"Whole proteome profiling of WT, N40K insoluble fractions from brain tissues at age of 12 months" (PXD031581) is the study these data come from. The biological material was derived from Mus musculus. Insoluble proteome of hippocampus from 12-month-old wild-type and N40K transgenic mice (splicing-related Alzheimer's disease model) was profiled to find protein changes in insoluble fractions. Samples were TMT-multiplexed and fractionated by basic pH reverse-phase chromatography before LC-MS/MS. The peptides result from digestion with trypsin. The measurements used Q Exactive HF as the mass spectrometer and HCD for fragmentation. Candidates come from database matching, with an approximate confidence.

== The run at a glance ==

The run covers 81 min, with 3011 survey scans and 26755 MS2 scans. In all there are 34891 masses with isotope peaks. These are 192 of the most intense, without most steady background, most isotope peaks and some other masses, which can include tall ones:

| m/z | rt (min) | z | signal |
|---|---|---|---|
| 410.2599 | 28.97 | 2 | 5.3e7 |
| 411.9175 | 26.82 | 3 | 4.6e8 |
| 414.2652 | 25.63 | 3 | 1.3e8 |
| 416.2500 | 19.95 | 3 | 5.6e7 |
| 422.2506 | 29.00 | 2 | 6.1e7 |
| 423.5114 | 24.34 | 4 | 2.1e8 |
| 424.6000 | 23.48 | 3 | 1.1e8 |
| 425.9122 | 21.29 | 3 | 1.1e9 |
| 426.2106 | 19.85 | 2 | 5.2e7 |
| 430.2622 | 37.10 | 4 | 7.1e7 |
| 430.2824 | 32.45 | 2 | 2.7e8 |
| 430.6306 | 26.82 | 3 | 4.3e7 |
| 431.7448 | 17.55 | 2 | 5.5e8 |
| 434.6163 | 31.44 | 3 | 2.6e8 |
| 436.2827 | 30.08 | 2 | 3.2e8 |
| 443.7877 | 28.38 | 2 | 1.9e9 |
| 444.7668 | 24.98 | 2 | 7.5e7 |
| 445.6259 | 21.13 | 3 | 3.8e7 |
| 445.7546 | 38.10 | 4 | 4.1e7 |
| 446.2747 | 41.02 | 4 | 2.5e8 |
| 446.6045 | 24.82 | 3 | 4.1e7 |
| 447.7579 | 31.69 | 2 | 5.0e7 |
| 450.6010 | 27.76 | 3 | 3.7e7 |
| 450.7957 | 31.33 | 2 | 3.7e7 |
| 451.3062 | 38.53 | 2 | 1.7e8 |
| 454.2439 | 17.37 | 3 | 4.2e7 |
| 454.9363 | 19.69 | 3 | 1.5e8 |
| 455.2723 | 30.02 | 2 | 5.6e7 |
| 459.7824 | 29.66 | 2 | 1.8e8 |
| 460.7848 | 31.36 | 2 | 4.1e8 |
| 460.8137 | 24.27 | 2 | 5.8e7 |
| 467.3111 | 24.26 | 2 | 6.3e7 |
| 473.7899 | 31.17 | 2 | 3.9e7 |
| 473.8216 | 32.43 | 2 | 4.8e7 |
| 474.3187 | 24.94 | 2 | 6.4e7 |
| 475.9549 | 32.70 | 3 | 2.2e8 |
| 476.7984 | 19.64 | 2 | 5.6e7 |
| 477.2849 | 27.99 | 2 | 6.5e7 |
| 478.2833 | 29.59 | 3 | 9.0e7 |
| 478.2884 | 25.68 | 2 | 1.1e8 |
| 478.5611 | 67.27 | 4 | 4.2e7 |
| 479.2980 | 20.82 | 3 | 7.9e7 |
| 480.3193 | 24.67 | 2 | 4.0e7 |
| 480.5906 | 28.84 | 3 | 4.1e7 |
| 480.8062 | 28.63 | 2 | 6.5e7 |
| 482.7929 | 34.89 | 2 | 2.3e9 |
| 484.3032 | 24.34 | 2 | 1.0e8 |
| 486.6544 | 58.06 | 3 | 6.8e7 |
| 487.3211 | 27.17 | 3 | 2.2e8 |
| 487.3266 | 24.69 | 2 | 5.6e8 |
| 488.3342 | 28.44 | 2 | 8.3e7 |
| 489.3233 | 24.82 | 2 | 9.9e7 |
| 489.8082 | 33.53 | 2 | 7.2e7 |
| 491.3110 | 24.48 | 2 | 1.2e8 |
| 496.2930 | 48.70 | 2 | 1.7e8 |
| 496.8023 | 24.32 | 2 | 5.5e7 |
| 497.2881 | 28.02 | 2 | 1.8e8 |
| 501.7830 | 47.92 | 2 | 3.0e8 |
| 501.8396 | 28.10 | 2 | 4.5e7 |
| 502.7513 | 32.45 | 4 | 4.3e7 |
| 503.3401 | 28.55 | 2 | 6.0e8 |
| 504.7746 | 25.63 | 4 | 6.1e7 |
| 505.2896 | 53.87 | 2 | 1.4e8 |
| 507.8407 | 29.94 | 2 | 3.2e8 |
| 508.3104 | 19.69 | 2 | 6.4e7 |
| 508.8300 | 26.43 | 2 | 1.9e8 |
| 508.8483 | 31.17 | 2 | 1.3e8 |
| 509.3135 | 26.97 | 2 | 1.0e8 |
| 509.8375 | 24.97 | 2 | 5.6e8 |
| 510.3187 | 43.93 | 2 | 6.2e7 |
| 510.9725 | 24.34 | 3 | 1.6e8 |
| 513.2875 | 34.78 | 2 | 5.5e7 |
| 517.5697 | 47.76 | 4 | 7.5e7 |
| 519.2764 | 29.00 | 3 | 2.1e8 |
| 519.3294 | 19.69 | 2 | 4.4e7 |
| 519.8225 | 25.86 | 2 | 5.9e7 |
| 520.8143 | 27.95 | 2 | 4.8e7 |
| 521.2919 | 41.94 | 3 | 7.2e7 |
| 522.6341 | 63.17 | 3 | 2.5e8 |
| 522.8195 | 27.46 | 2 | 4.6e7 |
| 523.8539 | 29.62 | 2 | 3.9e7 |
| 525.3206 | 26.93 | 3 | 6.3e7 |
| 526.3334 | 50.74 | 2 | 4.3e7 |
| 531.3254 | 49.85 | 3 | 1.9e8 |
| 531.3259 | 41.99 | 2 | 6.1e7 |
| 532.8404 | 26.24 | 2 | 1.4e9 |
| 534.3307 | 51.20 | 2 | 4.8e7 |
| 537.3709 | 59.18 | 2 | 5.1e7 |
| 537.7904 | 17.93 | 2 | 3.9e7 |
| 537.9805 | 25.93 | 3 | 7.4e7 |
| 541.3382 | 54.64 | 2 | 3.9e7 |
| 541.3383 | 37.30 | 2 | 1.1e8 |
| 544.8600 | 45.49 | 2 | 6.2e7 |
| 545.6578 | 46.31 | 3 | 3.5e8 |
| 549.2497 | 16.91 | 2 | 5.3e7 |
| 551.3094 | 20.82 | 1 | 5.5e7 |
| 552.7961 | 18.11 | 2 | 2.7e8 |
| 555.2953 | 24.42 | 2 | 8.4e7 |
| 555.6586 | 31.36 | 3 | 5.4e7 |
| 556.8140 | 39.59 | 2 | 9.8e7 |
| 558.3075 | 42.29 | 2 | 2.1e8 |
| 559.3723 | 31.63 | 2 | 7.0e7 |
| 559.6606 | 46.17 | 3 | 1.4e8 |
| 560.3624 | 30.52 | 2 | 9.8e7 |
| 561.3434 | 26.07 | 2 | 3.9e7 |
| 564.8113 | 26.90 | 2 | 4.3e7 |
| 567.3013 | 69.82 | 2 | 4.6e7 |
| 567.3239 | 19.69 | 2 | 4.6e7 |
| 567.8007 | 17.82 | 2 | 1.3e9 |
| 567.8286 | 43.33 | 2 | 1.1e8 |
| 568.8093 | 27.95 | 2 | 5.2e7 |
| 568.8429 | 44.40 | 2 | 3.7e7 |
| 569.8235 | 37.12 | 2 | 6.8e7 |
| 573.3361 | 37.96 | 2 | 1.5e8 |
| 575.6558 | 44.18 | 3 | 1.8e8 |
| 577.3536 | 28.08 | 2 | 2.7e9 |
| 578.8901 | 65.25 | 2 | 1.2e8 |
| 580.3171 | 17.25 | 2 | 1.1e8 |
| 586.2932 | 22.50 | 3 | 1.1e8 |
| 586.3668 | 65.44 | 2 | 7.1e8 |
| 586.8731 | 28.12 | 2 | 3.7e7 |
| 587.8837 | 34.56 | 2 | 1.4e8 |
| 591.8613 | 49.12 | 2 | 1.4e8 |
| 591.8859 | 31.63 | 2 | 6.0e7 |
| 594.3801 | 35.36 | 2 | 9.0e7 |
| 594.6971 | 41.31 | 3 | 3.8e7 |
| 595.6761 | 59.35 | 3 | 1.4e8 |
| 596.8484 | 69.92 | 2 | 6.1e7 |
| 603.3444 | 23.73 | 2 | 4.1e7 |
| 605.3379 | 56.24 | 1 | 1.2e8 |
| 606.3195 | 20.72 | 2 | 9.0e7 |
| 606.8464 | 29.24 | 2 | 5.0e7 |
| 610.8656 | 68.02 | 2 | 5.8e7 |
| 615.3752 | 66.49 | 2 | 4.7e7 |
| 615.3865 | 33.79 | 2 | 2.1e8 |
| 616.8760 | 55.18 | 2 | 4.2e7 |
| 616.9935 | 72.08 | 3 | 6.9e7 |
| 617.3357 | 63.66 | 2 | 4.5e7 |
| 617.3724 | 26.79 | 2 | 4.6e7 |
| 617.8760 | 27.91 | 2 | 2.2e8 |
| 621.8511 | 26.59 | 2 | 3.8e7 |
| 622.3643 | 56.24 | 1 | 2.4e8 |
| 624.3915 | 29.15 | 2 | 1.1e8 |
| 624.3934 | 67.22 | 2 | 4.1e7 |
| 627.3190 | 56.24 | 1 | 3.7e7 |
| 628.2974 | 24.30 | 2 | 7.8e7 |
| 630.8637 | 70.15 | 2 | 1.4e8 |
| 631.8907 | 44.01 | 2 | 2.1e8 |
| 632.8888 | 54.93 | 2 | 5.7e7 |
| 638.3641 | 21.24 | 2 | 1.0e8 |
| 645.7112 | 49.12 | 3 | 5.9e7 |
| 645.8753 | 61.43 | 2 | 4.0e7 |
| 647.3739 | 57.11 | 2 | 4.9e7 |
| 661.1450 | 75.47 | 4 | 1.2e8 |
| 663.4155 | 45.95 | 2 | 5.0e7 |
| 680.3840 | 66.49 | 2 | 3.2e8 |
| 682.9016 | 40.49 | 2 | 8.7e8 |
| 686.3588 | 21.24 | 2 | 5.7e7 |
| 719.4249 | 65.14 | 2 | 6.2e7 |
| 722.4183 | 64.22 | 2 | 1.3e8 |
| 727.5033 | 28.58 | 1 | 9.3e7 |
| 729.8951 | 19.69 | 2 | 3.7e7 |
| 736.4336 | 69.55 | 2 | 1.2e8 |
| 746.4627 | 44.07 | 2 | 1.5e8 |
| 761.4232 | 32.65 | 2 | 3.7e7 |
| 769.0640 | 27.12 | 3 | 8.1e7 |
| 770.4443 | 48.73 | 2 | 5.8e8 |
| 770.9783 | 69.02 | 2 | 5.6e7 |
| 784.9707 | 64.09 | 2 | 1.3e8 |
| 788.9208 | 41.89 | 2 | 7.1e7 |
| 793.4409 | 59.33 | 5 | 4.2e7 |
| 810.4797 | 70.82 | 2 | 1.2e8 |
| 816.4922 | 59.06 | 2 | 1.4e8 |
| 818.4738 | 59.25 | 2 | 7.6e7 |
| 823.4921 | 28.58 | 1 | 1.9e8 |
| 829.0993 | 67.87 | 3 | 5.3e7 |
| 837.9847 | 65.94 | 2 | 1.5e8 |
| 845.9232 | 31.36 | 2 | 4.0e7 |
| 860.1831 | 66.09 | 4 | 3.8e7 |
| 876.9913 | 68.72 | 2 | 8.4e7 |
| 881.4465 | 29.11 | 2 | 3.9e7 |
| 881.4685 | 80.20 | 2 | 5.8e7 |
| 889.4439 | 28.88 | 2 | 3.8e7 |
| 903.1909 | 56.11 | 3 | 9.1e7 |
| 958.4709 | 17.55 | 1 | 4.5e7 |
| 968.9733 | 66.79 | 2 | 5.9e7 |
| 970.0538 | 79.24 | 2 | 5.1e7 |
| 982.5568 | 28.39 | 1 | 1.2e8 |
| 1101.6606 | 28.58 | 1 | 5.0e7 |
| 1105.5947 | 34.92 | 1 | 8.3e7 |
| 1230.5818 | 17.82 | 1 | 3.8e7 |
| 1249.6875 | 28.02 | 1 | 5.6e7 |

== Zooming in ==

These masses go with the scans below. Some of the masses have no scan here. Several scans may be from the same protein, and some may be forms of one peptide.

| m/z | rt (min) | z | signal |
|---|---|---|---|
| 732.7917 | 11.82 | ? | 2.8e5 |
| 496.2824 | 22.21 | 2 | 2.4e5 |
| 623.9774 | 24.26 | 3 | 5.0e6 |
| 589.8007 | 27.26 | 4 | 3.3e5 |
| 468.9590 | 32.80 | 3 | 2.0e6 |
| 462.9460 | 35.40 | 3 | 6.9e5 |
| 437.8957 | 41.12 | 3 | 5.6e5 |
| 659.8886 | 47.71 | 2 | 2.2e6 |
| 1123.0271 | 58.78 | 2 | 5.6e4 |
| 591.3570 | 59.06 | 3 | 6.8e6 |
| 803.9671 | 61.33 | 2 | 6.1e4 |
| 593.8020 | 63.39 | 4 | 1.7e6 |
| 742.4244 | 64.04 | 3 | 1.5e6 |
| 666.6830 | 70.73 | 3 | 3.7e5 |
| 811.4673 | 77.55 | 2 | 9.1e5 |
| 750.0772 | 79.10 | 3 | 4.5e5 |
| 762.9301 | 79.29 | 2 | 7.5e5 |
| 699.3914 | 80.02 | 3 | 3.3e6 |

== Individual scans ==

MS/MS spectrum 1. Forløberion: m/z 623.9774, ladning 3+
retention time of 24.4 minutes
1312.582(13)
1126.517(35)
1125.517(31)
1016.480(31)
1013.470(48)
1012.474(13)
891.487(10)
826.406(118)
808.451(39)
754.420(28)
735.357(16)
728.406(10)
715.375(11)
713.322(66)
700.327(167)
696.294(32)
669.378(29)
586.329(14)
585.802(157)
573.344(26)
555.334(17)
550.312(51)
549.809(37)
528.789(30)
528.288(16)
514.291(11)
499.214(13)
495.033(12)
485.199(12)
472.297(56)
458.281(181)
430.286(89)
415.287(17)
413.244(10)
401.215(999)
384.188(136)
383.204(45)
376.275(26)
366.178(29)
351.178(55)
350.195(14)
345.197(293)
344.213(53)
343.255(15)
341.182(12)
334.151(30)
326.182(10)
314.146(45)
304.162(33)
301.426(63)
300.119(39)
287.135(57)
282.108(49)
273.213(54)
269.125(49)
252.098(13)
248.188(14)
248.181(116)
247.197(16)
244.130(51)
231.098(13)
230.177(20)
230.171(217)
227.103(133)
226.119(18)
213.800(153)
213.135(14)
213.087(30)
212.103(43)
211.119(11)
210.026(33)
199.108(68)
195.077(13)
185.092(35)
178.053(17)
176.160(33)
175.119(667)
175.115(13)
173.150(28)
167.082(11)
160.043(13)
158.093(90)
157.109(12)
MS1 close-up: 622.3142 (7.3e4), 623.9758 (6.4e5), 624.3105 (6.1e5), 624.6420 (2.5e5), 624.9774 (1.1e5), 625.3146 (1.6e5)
Peak assignments: 175.119 is y_1 +R, 304.162 is y_2 +E, 401.215 is y_3 +P, 700.327 is y_6 +PSD, 345.197 is b_1 +(+229.16)-D, 458.281 is b_2 +L, 555.334 is b_3 +P, 669.378 is b_4 +N, 413.244 is b_5 2+ +R, 528.288 is b_7 2+ +TE, 585.802 is b_8 2+ +D, 735.357 is b_11 2+ +PSD, 157.109 is y_1-H2O, 158.093 is y_1-NH3, 287.135 is y_2-NH3, 383.204 is y_3-H2O, 384.188 is y_3-NH3, 499.214 is y_4-NH3, 808.451 is b_5-NH3, 430.286 is a_2, 167.082 is internal-PS-H2O, 185.092 is internal-PS, 199.108 is internal-PE-CO, 212.103 is internal-PN, 213.087 is internal-DP, 227.103 is internal-PE, 231.098 is internal-TE, 282.108 is internal-DPS-H2O, 300.119 is internal-DPS, 713.322 is internal-PNRTED, 230.171 is whole tag
Proposed sequence: (+229.16)-DLPNRTEDPSDPER (99%)

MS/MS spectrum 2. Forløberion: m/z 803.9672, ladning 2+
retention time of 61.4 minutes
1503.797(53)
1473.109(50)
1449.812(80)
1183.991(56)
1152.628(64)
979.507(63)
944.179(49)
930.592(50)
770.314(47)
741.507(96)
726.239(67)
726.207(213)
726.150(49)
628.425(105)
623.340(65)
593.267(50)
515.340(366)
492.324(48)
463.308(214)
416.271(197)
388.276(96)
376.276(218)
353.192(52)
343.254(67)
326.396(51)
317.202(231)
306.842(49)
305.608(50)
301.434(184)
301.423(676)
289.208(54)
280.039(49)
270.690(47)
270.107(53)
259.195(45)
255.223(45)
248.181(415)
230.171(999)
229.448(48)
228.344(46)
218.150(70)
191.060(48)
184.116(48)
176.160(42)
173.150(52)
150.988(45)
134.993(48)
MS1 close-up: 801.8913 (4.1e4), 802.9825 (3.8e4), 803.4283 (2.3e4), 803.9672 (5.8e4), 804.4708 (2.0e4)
Peak assignments: 376.276 is y_1 +K(+229.16), 463.308 is y_2 +S, 623.340 is y_3 +C(+57.02), 979.507 is y_6 +LNE, 317.202 is b_1 +(+229.16)-S, 416.271 is b_2 +V, 515.340 is b_3 +V, 628.425 is b_4 +L, 741.507 is b_5 +L, 289.208 is a_1, 388.276 is a_2, 230.171 is whole tag
Proposed sequence: (+229.16)-SVVLLNEC(+57.02)SK(+229.16) (99%)

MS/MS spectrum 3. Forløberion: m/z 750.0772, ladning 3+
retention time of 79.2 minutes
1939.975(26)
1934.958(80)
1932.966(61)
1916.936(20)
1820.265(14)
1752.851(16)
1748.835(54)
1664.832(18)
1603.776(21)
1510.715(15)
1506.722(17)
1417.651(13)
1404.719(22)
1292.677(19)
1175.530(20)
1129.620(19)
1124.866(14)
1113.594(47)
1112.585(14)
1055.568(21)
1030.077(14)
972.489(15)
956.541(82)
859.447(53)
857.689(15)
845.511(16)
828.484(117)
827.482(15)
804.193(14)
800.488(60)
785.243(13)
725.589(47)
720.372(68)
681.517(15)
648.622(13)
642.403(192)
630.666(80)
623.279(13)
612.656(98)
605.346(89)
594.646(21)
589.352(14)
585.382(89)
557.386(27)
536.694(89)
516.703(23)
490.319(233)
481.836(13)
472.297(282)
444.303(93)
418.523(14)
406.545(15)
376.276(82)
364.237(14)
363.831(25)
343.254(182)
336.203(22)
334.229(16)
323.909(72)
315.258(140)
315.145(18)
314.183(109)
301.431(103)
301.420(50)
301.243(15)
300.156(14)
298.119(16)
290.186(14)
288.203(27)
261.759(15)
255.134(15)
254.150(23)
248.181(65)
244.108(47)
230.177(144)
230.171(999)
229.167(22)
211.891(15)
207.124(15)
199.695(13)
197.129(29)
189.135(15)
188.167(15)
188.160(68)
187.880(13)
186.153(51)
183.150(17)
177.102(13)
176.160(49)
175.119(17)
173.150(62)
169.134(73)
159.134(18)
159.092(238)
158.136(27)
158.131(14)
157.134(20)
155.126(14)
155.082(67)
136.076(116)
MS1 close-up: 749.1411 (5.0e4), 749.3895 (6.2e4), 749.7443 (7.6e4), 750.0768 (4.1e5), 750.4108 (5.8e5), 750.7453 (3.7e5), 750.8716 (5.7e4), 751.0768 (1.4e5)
Peak assignments: 376.276 is y_1 +K(+229.16), 490.319 is y_2 +N, 605.346 is y_3 +D, 720.372 is y_4 +D, 1129.620 is y_8, 1292.677 is y_9 +Y, 343.254 is b_1 +(+229.16)-I, 472.297 is b_2 +E, 585.382 is b_3 +L, 642.403 is b_4 +G, 828.484 is b_5 +W, 956.541 is b_6 +Q, 859.447 is y_5-NH3, 1055.568 is y_7-NH3, 1112.585 is y_8-NH3, 315.258 is a_1, 444.303 is a_2, 557.386 is a_3, 800.488 is a_5, 254.150 is internal-GPV, 300.156 is internal-ELG, 136.076 is imm(Y), 159.092 is imm(W), 230.171 is whole tag
Proposed sequence: (+229.16)-IELGWQYGPVRDDNK(+229.16) (99%)

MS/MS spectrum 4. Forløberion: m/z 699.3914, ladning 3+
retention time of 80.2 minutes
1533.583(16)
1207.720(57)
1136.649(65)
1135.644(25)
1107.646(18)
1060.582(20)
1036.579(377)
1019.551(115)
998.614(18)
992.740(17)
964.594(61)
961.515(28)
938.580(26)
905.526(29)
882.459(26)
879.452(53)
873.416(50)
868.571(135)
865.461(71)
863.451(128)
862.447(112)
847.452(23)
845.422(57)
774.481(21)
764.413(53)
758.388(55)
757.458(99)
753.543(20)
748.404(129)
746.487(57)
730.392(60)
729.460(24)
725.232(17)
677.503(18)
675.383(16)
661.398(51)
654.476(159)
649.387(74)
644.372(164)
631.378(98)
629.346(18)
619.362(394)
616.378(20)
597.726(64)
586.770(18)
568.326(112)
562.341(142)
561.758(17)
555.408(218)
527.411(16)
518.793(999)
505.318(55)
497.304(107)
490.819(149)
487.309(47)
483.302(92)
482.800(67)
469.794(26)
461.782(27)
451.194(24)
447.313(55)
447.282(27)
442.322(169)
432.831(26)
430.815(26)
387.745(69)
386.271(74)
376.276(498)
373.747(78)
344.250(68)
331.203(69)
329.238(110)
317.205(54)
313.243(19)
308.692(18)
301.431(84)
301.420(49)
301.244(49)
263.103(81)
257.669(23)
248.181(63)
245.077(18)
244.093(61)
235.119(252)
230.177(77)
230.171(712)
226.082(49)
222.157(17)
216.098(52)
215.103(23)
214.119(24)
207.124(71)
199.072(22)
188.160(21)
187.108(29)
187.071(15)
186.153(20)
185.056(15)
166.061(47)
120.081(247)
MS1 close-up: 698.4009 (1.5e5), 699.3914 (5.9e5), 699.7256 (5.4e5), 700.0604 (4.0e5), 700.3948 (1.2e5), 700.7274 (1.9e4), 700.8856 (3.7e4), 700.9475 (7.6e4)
Peak assignments: 376.276 is y_1 +K(+229.16), 505.318 is y_2 +E, 562.341 is y_3 +G, 619.362 is y_4 +G, 748.404 is y_5 +E, 862.447 is y_6 +N, 961.515 is y_7 +V, 1060.582 is y_8 +V, 386.271 is b_1 +(+229.16)-R, 257.669 is b_2 2+ +Q, 661.398 is b_3 +F, 331.203 is b_3 2+, 774.481 is b_4 +I, 387.745 is b_4 2+, 1036.579 is b_6 +FD, 518.793 is b_6 2+, 1135.644 is b_7 +V, 568.326 is b_7 2+, 487.309 is y_2-H2O, 730.392 is y_5-H2O, 845.422 is y_6-NH3, 497.304 is b_2-NH3, 644.372 is b_3-NH3, 757.458 is b_4-NH3, 1019.551 is b_6-NH3, 746.487 is a_4, 1107.646 is a_7, 187.071 is internal-EG, 187.108 is internal-DV-CO, 214.119 is internal-VN, 215.103 is internal-DV, 216.098 is internal-NE-CO, 226.082 is internal-NE-H2O, 244.093 is internal-NE, 263.103 is internal-FD, 120.081 is imm(F), 230.171 is whole tag
Proposed sequence: (+229.16)-RQFIFDVVNEGGEK(+229.16) (99%)

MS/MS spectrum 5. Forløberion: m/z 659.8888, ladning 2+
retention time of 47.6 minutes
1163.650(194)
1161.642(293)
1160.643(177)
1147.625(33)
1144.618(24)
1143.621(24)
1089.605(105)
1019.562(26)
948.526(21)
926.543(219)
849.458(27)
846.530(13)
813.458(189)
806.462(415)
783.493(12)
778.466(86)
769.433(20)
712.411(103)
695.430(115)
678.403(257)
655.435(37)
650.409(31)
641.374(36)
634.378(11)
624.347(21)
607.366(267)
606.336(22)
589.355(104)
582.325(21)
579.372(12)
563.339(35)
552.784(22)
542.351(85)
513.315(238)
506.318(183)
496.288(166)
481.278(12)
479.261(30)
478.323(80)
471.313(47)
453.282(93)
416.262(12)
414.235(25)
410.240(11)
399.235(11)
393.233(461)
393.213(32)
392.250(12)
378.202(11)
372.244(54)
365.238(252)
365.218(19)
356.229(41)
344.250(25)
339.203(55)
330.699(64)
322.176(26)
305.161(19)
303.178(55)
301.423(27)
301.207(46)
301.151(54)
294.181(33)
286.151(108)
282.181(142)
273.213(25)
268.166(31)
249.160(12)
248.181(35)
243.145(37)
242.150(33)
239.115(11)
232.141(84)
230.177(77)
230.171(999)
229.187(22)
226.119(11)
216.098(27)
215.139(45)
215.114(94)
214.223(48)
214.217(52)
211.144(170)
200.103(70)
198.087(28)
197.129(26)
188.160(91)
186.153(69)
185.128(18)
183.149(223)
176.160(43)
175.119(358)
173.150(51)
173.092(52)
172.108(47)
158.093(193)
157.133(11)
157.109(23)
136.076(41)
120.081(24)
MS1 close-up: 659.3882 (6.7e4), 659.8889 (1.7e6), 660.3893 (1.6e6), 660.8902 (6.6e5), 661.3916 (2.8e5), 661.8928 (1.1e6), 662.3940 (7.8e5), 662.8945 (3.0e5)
Peak assignments: 175.119 is y_1 +R, 232.141 is y_2 +G, 303.178 is y_3 +A, 416.262 is y_4 +L, 513.315 is y_5 +P, 641.374 is y_6 +Q, 712.411 is y_7 +A, 813.458 is y_8 +T, 926.543 is y_9 +I, 393.233 is b_1 +(+229.16)-Y, 506.318 is b_2 +I, 607.366 is b_3 +T, 678.403 is b_4 +A, 806.462 is b_5 +Q, 157.109 is y_1-H2O, 158.093 is y_1-NH3, 215.114 is y_2-NH3, 286.151 is y_3-NH3, 399.235 is y_4-NH3, 496.288 is y_5-NH3, 624.347 is y_6-NH3, 589.355 is b_3-H2O, 365.238 is a_1, 478.323 is a_2, 579.372 is a_3, 650.409 is a_4, 778.466 is a_5, 157.133 is internal-LA-CO, 172.108 is internal-AQ-CO, 173.092 is internal-TA, 183.149 is internal-PL-CO, 185.128 is internal-LA, 197.129 is internal-IT-H2O, 200.103 is internal-AQ, 211.144 is internal-PL, 215.139 is internal-IT, 226.119 is internal-QP, 242.150 is internal-LAG, 282.181 is internal-PLA, 301.151 is internal-TAQ, 339.203 is internal-QPL, 410.240 is internal-AQPL, 414.235 is internal-ITAQ, 136.076 is imm(Y), 230.171 is whole tag
Proposed sequence: (+229.16)-YITAQPLAGR (99%)
Looks chimeric with: (+229.16)-AAVAIQSQFR, charge 2, m/z 660.39; its peaks: 372.244 is b_2, 471.313 is b_3, 542.351 is b_4, 655.435 is b_5, 783.493 is b_6, 849.458 is y_7, 948.526 is y_8, 1019.562 is y_9

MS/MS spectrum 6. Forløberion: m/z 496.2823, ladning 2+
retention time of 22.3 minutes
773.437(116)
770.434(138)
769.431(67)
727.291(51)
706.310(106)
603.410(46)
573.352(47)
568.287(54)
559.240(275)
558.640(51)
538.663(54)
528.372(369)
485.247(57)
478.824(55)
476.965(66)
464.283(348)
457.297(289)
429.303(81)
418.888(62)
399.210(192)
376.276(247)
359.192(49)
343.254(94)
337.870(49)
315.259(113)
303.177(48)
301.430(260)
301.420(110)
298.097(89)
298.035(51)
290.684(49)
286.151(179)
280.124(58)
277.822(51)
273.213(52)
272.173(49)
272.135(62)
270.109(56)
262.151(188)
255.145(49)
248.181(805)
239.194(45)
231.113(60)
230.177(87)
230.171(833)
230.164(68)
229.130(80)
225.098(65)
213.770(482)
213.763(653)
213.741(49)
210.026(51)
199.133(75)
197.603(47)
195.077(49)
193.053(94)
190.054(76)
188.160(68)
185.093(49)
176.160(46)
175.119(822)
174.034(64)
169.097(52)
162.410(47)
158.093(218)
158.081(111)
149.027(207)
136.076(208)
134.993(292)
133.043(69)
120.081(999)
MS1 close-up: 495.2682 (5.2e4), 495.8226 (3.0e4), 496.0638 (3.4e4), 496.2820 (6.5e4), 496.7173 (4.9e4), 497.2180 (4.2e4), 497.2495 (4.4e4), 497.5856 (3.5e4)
Peak assignments: none made
Proposed sequence: none found

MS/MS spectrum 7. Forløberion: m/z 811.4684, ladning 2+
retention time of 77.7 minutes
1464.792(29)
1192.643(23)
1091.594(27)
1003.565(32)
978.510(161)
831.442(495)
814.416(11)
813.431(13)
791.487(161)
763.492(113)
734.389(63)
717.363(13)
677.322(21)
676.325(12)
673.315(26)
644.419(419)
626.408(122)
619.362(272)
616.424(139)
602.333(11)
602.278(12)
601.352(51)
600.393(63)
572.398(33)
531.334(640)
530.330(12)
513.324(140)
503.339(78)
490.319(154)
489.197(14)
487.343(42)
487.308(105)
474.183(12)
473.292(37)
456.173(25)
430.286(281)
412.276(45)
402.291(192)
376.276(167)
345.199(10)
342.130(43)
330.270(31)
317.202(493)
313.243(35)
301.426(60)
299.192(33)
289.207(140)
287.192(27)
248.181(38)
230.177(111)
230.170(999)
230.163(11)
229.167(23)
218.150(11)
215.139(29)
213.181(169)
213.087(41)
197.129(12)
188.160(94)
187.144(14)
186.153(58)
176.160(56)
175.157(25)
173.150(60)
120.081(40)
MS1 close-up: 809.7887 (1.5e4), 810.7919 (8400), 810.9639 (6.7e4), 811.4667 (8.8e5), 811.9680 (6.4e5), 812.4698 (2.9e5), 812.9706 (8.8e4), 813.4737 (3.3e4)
Peak assignments: 376.276 is y_1 +K(+229.16), 490.319 is y_2 +N, 619.362 is y_3 +E, 734.389 is y_4 +D, 831.442 is y_5 +P, 978.510 is y_6 +F, 1091.594 is y_7 +L, 1192.643 is y_8 +T, 317.202 is b_1 +(+229.16)-S, 430.286 is b_2 +I, 531.334 is b_3 +T, 644.419 is b_4 +L, 791.487 is b_5 +F, 1003.565 is b_7 +PD, 473.292 is y_2-NH3, 601.352 is y_3-H2O, 602.333 is y_3-NH3, 717.363 is y_4-NH3, 813.431 is y_5-H2O, 814.416 is y_5-NH3, 412.276 is b_2-H2O, 513.324 is b_3-H2O, 626.408 is b_4-H2O, 289.207 is a_1, 402.291 is a_2, 503.339 is a_3, 616.424 is a_4, 763.492 is a_5, 187.144 is internal-IT-CO, 197.129 is internal-IT-H2O, 213.087 is internal-PD, 215.139 is internal-IT, 342.130 is internal-PDE, 456.173 is internal-PDEN, 489.197 is internal-FPDE, 120.081 is imm(F), 230.170 is whole tag
Proposed sequence: (+229.16)-SITLFPDENK(+229.16) (99%)

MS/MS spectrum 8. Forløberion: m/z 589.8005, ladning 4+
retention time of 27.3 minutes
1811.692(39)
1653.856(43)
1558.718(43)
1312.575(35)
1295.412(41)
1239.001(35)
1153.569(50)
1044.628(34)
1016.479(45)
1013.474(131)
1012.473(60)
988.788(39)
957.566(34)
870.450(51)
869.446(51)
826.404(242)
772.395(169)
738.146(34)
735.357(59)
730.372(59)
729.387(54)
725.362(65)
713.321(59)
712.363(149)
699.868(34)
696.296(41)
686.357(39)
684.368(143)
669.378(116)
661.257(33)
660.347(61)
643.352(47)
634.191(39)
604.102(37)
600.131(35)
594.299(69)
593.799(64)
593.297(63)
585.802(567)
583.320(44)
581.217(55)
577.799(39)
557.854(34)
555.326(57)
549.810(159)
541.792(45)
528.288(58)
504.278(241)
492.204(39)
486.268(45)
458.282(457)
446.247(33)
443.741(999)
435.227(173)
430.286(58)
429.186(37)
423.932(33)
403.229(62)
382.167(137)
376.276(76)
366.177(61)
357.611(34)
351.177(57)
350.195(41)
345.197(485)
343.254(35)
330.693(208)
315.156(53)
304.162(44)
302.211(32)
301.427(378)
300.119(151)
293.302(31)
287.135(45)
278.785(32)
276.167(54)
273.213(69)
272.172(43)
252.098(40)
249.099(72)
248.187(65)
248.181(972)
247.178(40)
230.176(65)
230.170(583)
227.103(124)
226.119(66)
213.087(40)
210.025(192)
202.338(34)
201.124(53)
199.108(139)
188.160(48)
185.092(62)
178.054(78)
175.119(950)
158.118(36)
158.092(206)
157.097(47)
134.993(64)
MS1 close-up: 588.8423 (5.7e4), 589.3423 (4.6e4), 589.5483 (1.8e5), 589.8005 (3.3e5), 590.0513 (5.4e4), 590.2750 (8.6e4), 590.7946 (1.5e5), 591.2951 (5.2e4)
Peak assignments: 175.119 is y_1 +R, 304.162 is y_2 +E, 403.229 is y_3 +V, 504.278 is y_4 +T, 330.693 is y_5 2+ +R, 443.741 is y_7 2+ +PE, 593.297 is y_10 2+ +PSD, 345.197 is b_1 +(+229.16)-D, 458.282 is b_2 +L, 669.378 is b_4 +PN, 528.288 is b_7 2+ +RTE, 585.802 is b_8 2+ +D, 735.357 is b_11 2+ +PSD, 158.092 is y_1-NH3, 287.135 is y_2-NH3, 486.268 is y_4-H2O, 643.352 is y_5-NH3, 772.395 is y_6-NH3, 869.446 is y_7-NH3, 435.227 is y_7-NH3 2+, 1153.569 is b_8-NH3, 430.286 is a_2, 157.097 is internal-PS-CO, 185.092 is internal-PS, 199.108 is internal-PE-CO, 201.124 is internal-TV, 213.087 is internal-DP, 227.103 is internal-PE, 300.119 is internal-DPS, 583.320 is internal-PERTV, 712.363 is internal-PERTVE, 713.321 is internal-PNRTED, 230.170 is whole tag, 593.799 is y_10 2+ isotope, 594.299 is y_10 2+ 2nd isotope, 870.450 is y_7-NH3 isotope
Proposed sequence: (+229.16)-DLPNRTEDPSDPERTVER isolated at M+1 (99%)

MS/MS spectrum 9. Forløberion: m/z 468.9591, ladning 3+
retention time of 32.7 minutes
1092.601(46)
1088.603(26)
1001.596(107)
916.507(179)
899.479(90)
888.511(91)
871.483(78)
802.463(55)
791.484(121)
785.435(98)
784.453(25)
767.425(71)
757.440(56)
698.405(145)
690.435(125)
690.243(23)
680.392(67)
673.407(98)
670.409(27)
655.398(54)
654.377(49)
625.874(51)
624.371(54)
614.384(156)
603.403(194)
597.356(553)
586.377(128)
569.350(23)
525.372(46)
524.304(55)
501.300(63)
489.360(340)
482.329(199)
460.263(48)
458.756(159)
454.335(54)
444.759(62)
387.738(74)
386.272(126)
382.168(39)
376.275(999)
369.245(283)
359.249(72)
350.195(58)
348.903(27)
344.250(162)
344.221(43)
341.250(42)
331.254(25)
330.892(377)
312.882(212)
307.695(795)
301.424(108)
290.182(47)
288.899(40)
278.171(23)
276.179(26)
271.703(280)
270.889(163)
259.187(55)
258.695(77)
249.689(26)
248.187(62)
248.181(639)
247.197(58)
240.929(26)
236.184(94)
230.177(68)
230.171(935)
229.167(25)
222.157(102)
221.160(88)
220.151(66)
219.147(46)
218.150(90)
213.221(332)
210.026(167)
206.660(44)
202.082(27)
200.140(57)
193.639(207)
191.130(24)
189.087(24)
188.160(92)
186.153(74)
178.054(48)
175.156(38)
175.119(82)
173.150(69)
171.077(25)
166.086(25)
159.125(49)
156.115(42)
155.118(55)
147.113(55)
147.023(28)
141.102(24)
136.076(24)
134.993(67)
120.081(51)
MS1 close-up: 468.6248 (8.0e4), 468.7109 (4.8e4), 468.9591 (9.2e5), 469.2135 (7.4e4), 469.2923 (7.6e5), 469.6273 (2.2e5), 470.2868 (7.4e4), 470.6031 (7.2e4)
Peak assignments: 376.275 is y_1 +K(+229.16), 489.360 is y_2 +L, 603.403 is y_3 +N, 690.435 is y_4 +S, 791.484 is y_5 +T, 386.272 is b_1 +(+229.16)-R, 193.639 is b_1 2+, 614.384 is b_3 +LD, 307.695 is b_3 2+, 802.463 is b_5 +TS, 916.507 is b_6 +N, 458.756 is b_6 2+, 359.249 is y_1-NH3, 673.407 is y_4-NH3, 501.300 is y_7-H2O 2+, 482.329 is b_2-NH3, 597.356 is b_3-NH3, 698.405 is b_4-NH3, 784.453 is b_5-H2O, 785.435 is b_5-NH3, 899.479 is b_6-NH3, 888.511 is a_6, 171.077 is internal-TS-H2O, 189.087 is internal-TS, 202.082 is internal-SN, 230.171 is whole tag
Proposed sequence: (+229.16)-RLDTSNLK(+229.16) (99%)

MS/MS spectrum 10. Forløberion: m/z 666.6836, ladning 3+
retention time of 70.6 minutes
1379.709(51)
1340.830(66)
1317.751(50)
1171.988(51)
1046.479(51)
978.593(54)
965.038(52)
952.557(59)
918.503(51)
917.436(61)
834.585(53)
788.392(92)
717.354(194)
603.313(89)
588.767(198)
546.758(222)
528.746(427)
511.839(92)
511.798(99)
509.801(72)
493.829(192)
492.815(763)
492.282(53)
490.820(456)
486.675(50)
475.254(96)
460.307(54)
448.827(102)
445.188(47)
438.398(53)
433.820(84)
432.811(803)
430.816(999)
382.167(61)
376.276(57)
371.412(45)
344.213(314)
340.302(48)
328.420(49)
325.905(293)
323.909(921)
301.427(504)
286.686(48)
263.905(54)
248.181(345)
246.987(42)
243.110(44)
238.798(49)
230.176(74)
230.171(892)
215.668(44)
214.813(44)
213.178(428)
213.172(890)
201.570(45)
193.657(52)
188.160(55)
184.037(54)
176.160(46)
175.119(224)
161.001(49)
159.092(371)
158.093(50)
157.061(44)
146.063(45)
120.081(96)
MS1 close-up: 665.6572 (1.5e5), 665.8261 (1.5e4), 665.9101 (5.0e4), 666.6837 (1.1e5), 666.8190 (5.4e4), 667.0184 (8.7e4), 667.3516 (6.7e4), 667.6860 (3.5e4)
Peak assignments: 175.119 is y_1 +R, 952.557 is y_5, 344.213 is b_1 +(+229.16)-N, 475.254 is b_2 +M, 603.313 is b_3 +Q, 717.354 is b_4 +N, 788.392 is b_5 +A, 917.436 is b_6 +E, 1046.479 is b_7 +E, 158.093 is y_1-NH3, 120.081 is imm(F), 159.092 is imm(W), 230.171 is whole tag
Proposed sequence: (+229.16)-NMQNAEEWFK(+229.16)SR (90%)

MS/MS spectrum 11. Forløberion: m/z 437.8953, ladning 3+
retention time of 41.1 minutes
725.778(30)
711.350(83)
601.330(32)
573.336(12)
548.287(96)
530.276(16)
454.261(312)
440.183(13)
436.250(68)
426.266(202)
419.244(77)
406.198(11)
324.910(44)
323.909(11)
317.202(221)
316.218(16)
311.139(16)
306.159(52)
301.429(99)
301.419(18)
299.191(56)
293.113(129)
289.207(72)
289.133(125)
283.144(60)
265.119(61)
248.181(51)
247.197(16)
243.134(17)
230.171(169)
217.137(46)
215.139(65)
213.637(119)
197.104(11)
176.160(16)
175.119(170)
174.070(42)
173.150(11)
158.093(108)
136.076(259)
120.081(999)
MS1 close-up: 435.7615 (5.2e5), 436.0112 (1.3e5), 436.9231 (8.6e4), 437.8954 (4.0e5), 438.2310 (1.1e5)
Peak assignments: 175.119 is y_1 +R, 306.159 is y_2 +M, 419.244 is y_3 +I, 548.287 is y_4 +E, 711.350 is y_5 +Y, 317.202 is b_1 +(+229.16)-S, 454.261 is b_2 +H, 601.330 is b_3 +F, 158.093 is y_1-NH3, 289.133 is y_2-NH3, 530.276 is y_4-H2O, 436.250 is b_2-H2O, 289.207 is a_1, 426.266 is a_2, 573.336 is a_3, 215.139 is internal-EI-CO, 243.134 is internal-EI, 265.119 is internal-YE-CO, 283.144 is internal-FY-CO, 293.113 is internal-YE, 311.139 is internal-FY, 406.198 is internal-YEI, 440.183 is internal-FYE, 120.081 is imm(F), 136.076 is imm(Y), 230.171 is whole tag
Proposed sequence: (+229.16)-SHFYEIMR (99%)

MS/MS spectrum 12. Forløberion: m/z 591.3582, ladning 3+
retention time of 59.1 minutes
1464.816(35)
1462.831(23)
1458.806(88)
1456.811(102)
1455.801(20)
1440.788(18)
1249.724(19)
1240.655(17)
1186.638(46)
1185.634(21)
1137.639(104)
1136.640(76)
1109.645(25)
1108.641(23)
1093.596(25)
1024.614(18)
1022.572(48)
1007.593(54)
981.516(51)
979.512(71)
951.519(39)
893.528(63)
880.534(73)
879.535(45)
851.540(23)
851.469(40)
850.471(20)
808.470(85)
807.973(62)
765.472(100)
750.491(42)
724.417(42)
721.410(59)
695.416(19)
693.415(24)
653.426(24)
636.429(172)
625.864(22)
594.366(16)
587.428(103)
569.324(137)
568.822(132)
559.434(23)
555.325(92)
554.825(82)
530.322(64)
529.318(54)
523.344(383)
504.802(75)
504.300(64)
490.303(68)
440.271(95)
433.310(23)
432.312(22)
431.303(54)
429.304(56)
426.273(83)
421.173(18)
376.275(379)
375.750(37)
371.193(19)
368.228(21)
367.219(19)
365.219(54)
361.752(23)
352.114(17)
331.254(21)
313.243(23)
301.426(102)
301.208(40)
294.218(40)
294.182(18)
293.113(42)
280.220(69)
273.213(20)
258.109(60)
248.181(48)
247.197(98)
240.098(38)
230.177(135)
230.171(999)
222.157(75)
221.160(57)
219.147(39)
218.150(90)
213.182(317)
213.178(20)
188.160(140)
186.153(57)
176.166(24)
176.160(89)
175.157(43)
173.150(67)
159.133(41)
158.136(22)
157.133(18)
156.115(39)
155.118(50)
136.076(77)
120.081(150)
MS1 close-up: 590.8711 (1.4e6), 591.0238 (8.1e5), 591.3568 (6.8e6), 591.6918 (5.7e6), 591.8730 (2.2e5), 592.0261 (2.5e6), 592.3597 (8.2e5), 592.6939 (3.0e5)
Peak assignments: 376.275 is y_1 +K(+229.16), 523.344 is y_2 +F, 636.429 is y_3 +L, 765.472 is y_4 +E, 893.528 is y_5 +Q, 1022.572 is y_6 +E, 1185.634 is y_7 +Y, 587.428 is b_1 +(+229.16)-K(+229.16), 294.218 is b_1 2+, 750.491 is b_2 +Y, 375.750 is b_2 2+, 879.535 is b_3 +E, 440.271 is b_3 2+, 1007.593 is b_4 +Q, 504.300 is b_4 2+, 1136.640 is b_5 +E, 568.822 is b_5 2+, 1249.724 is b_6 +L, 559.434 is a_1, 851.540 is a_3, 1108.641 is a_5, 371.193 is internal-QEL, 421.173 is internal-YEQ, 120.081 is imm(F), 136.076 is imm(Y), 230.171 is whole tag, 504.802 is b_4 2+ isotope, 569.324 is b_5 2+ isotope, 1109.645 is a_5 isotope, 1137.639 is b_5 isotope
Proposed sequence: (+229.16)-K(+229.16)YEQELFK(+229.16) (99%)

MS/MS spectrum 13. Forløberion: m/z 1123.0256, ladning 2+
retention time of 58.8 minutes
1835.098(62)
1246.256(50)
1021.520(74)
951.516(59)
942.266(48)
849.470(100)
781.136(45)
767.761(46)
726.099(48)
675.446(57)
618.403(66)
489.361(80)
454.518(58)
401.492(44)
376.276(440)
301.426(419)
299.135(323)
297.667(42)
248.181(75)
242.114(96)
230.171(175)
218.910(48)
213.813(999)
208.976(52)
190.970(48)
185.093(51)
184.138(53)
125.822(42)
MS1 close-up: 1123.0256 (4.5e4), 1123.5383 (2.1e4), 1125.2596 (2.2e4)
Peak assignments: 376.276 is y_1 +K(+229.16), 489.361 is y_2 +I, 618.403 is y_3 +E, 849.470 is y_5 +C(+57.02)A, 1021.520 is y_7 +GD, 185.093 is b_2 +(+42.01)-AA, 242.114 is b_3 +G, 299.135 is b_4 +G, 230.171 is whole tag
Proposed sequence: (+42.01)-AAGGAEGGPGPSAAMGDC(+57.02)AEIK(+229.16) (90%)

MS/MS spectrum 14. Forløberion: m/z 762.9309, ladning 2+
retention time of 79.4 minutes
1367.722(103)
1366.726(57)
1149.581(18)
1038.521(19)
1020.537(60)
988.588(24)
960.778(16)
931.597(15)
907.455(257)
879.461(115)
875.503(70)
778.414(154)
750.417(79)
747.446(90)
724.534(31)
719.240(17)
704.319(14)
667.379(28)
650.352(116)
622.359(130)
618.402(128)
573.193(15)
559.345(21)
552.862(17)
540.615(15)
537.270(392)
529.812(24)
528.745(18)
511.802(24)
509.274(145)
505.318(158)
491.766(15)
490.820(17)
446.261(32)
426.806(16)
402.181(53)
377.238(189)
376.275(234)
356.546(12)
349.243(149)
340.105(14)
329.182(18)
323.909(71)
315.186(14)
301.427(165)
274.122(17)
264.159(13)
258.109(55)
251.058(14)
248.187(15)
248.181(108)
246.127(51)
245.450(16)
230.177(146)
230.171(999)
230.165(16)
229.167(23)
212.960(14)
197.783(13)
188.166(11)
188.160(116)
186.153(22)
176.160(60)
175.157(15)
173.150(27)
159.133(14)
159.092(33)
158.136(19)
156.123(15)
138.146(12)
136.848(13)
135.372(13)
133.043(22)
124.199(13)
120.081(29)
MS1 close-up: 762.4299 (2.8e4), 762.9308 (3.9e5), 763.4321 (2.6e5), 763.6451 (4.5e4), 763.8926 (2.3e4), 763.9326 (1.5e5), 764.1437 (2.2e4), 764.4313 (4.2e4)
Peak assignments: 376.275 is y_1 +K(+229.16), 505.318 is y_2 +E, 618.402 is y_3 +I, 747.446 is y_4 +E, 875.503 is y_5 +Q, 988.588 is y_6 +I, 377.238 is b_1 +(+229.16)-F, 537.270 is b_2 +C(+57.02), 650.352 is b_3 +I, 778.414 is b_4 +Q, 907.455 is b_5 +E, 1020.537 is b_6 +I, 1149.581 is b_7 +E, 349.243 is a_1, 509.274 is a_2, 622.359 is a_3, 750.417 is a_4, 879.461 is a_5, 246.127 is internal-C(+57.02)I-CO, 258.109 is internal-QE, 274.122 is internal-C(+57.02)I, 402.181 is internal-C(+57.02)IQ, 120.081 is imm(F), 133.043 is imm(C(cam)), 230.171 is whole tag
Proposed sequence: (+229.16)-FC(+57.02)IQEIEK(+229.16) (99%)

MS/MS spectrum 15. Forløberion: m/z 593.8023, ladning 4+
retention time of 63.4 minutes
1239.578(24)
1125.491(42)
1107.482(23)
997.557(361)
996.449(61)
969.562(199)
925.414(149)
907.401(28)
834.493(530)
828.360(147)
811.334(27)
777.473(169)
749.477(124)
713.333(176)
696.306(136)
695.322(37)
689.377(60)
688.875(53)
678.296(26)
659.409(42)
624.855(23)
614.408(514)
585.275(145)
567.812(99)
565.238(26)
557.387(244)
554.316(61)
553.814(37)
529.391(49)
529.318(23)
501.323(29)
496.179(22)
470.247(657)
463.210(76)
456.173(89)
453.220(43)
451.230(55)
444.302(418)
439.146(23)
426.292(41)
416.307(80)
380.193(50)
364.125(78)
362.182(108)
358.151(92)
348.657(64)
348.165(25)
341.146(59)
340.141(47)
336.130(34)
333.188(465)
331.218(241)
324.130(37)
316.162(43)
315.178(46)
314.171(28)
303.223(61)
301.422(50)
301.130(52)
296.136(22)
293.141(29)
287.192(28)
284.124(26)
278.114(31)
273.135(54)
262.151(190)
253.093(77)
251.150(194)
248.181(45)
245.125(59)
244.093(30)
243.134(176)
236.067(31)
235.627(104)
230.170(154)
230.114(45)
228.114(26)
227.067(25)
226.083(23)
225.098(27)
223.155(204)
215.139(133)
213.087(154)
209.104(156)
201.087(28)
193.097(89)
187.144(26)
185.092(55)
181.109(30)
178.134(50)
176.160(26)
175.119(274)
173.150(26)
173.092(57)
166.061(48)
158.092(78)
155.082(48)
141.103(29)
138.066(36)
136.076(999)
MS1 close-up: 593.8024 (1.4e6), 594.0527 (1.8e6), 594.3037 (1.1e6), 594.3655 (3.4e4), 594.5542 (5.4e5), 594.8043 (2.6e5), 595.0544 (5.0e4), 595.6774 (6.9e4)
Peak assignments: 175.119 is y_1 +R, 262.151 is y_2 +S, 333.188 is y_3 +A, 470.247 is y_4 +H, 235.627 is y_4 2+, 585.275 is y_5 +D, 293.141 is y_5 2+, 713.333 is y_6 +Q, 828.360 is y_7 +D, 925.414 is y_8 +P, 463.210 is y_8 2+, 996.449 is y_9 +A, 1125.491 is y_10 +E, 331.218 is b_1 +(+229.16)-T, 444.302 is b_2 +L, 557.387 is b_3 +L, 614.408 is b_4 +G, 777.473 is b_5 +Y, 834.493 is b_6 +G, 997.557 is b_7 +Y, 567.812 is b_8 2+ +H, 688.875 is b_10 2+ +LE, 158.092 is y_1-NH3, 245.125 is y_2-NH3, 315.178 is y_3-H2O, 316.162 is y_3-NH3, 453.220 is y_4-NH3, 695.322 is y_6-H2O, 696.306 is y_6-NH3, 348.165 is y_6-H2O 2+, 348.657 is y_6-NH3 2+, 811.334 is y_7-NH3, 907.401 is y_8-H2O, 1107.482 is y_10-H2O, 426.292 is b_2-H2O, 303.223 is a_1, 416.307 is a_2, 529.391 is a_3, 749.477 is a_5, 969.562 is a_7, 173.092 is internal-EA-CO, 181.109 is internal-HA-CO, 185.092 is internal-PD-CO, 201.087 is internal-EA, 209.104 is internal-HA, 213.087 is internal-PD, 215.139 is internal-LE-CO, 223.155 is internal-HL-CO, 225.098 is internal-DH-CO, 243.134 is internal-LE, 244.093 is internal-DQ, 251.150 is internal-HL, 253.093 is internal-DH, 273.135 is internal-YH-CO, 278.114 is internal-GYG, 284.124 is internal-APD, 296.136 is internal-HAS, 301.130 is internal-YH, 314.171 is internal-LEA, 324.130 is internal-DHA, 341.146 is internal-PDQ, 358.151 is internal-GYH, 362.182 is internal-HLE-H2O, 380.193 is internal-HLE, 451.230 is internal-HLEA, 456.173 is internal-PDQD, 496.179 is internal-DQDH, 136.076 is imm(Y), 230.170 is whole tag, 689.377 is b_10 2+ isotope
Proposed sequence: (+229.16)-TLLGYGYHLEAPDQDHASR (99%)

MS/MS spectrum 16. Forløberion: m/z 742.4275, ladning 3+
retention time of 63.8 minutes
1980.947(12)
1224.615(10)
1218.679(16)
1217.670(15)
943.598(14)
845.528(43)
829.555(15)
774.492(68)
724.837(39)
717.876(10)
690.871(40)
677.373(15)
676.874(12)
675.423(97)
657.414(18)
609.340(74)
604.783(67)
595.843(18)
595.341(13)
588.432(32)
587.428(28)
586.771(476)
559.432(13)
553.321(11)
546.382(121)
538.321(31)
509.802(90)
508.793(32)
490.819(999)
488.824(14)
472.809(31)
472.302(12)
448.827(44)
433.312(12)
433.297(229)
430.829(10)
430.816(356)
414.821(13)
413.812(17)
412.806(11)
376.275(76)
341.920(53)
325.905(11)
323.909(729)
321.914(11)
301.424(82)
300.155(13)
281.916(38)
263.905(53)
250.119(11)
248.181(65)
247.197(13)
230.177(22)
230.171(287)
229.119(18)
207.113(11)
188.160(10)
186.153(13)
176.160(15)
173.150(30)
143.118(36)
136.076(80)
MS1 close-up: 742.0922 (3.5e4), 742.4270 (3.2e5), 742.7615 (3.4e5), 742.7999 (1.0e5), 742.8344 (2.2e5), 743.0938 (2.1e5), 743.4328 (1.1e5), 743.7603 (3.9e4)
Peak assignments: 376.275 is y_1 +K(+229.16), 433.297 is y_2 +G, 546.382 is y_3 +L, 675.423 is y_4 +E, 774.492 is y_5 +V, 845.528 is y_6 +A, 587.428 is b_1 +(+229.16)-K(+229.16), 829.555 is b_3 +LE, 943.598 is b_4 +N, 472.302 is b_4 2+, 1217.670 is b_6 +C(+57.02)N, 609.340 is b_6 2+, 690.871 is b_7 2+ +Y, 657.414 is y_4-H2O, 717.876 is b_8-NH3 2+, 559.432 is a_1, 136.076 is imm(Y), 230.171 is whole tag, 1218.679 is b_6 isotope
Proposed sequence: (+229.16)-K(+229.16)LENC(+57.02)NYAVELGK(+229.16) (60%) or (+229.16)-K(+229.16)IENC(+57.02)NYAVELGK(+229.16) (35%)
The I/L forms fit the peaks equally well.

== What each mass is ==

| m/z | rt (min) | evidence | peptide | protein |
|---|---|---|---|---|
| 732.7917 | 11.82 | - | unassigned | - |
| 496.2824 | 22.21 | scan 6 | unassigned | - |
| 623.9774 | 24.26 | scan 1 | (+229.16)-DLPNRTEDPSDPER | Ryr2 |
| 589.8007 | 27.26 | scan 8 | (+229.16)-DLPNRTEDPSDPERTVER isolated at M+1 | Ryr2 |
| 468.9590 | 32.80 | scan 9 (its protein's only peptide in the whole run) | (+229.16)-RLDTSNLK(+229.16) | Arhgef12 (rests on one peptide) |
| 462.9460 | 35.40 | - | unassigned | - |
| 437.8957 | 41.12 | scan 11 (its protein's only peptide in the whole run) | (+229.16)-SHFYEIMR | Pnpla6 (rests on one peptide) |
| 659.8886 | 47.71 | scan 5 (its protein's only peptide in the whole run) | (+229.16)-YITAQPLAGR | Tubgcp2 (rests on one peptide) |
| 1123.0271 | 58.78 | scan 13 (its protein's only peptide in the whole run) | (+42.01)-AAGGAEGGPGPSAAMGDC(+57.02)AEIK(+229.16) | Dmwd (rests on one peptide) |
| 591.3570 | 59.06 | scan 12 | (+229.16)-K(+229.16)YEQELFK(+229.16) | Ryr2 |
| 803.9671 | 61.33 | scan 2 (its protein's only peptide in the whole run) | (+229.16)-SVVLLNEC(+57.02)SK(+229.16) | Fastkd2 (rests on one peptide) |
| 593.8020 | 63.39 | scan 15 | (+229.16)-TLLGYGYHLEAPDQDHASR | Ryr2 |
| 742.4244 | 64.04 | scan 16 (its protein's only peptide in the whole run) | (+229.16)-K(+229.16)LENC(+57.02)NYAVELGK(+229.16) (I or L uncertain) | Pls3 (or a close relative) (rests on one peptide) |
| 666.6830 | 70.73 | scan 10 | (+229.16)-NMQNAEEWFK(+229.16)SR | Nefl |
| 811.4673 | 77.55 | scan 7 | (+229.16)-SITLFPDENK(+229.16) | Ryr2 |
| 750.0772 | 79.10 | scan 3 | (+229.16)-IELGWQYGPVRDDNK(+229.16) | Ryr2 |
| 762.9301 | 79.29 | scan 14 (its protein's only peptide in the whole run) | (+229.16)-FC(+57.02)IQEIEK(+229.16) | Rrp12 (rests on one peptide) |
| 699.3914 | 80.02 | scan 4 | (+229.16)-RQFIFDVVNEGGEK(+229.16) | Ryr2 |

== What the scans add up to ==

- Scans 1, 3, 4, 7, 8, 12 and 15: 7 peptides of Ryanodine receptor 2 (Ryr2, E9Q401). These scans cover residues 898-912, 1056-1074, 1736-1745, 2655-2662, 3532-3549 and 4169-4182 of its 4966 residues.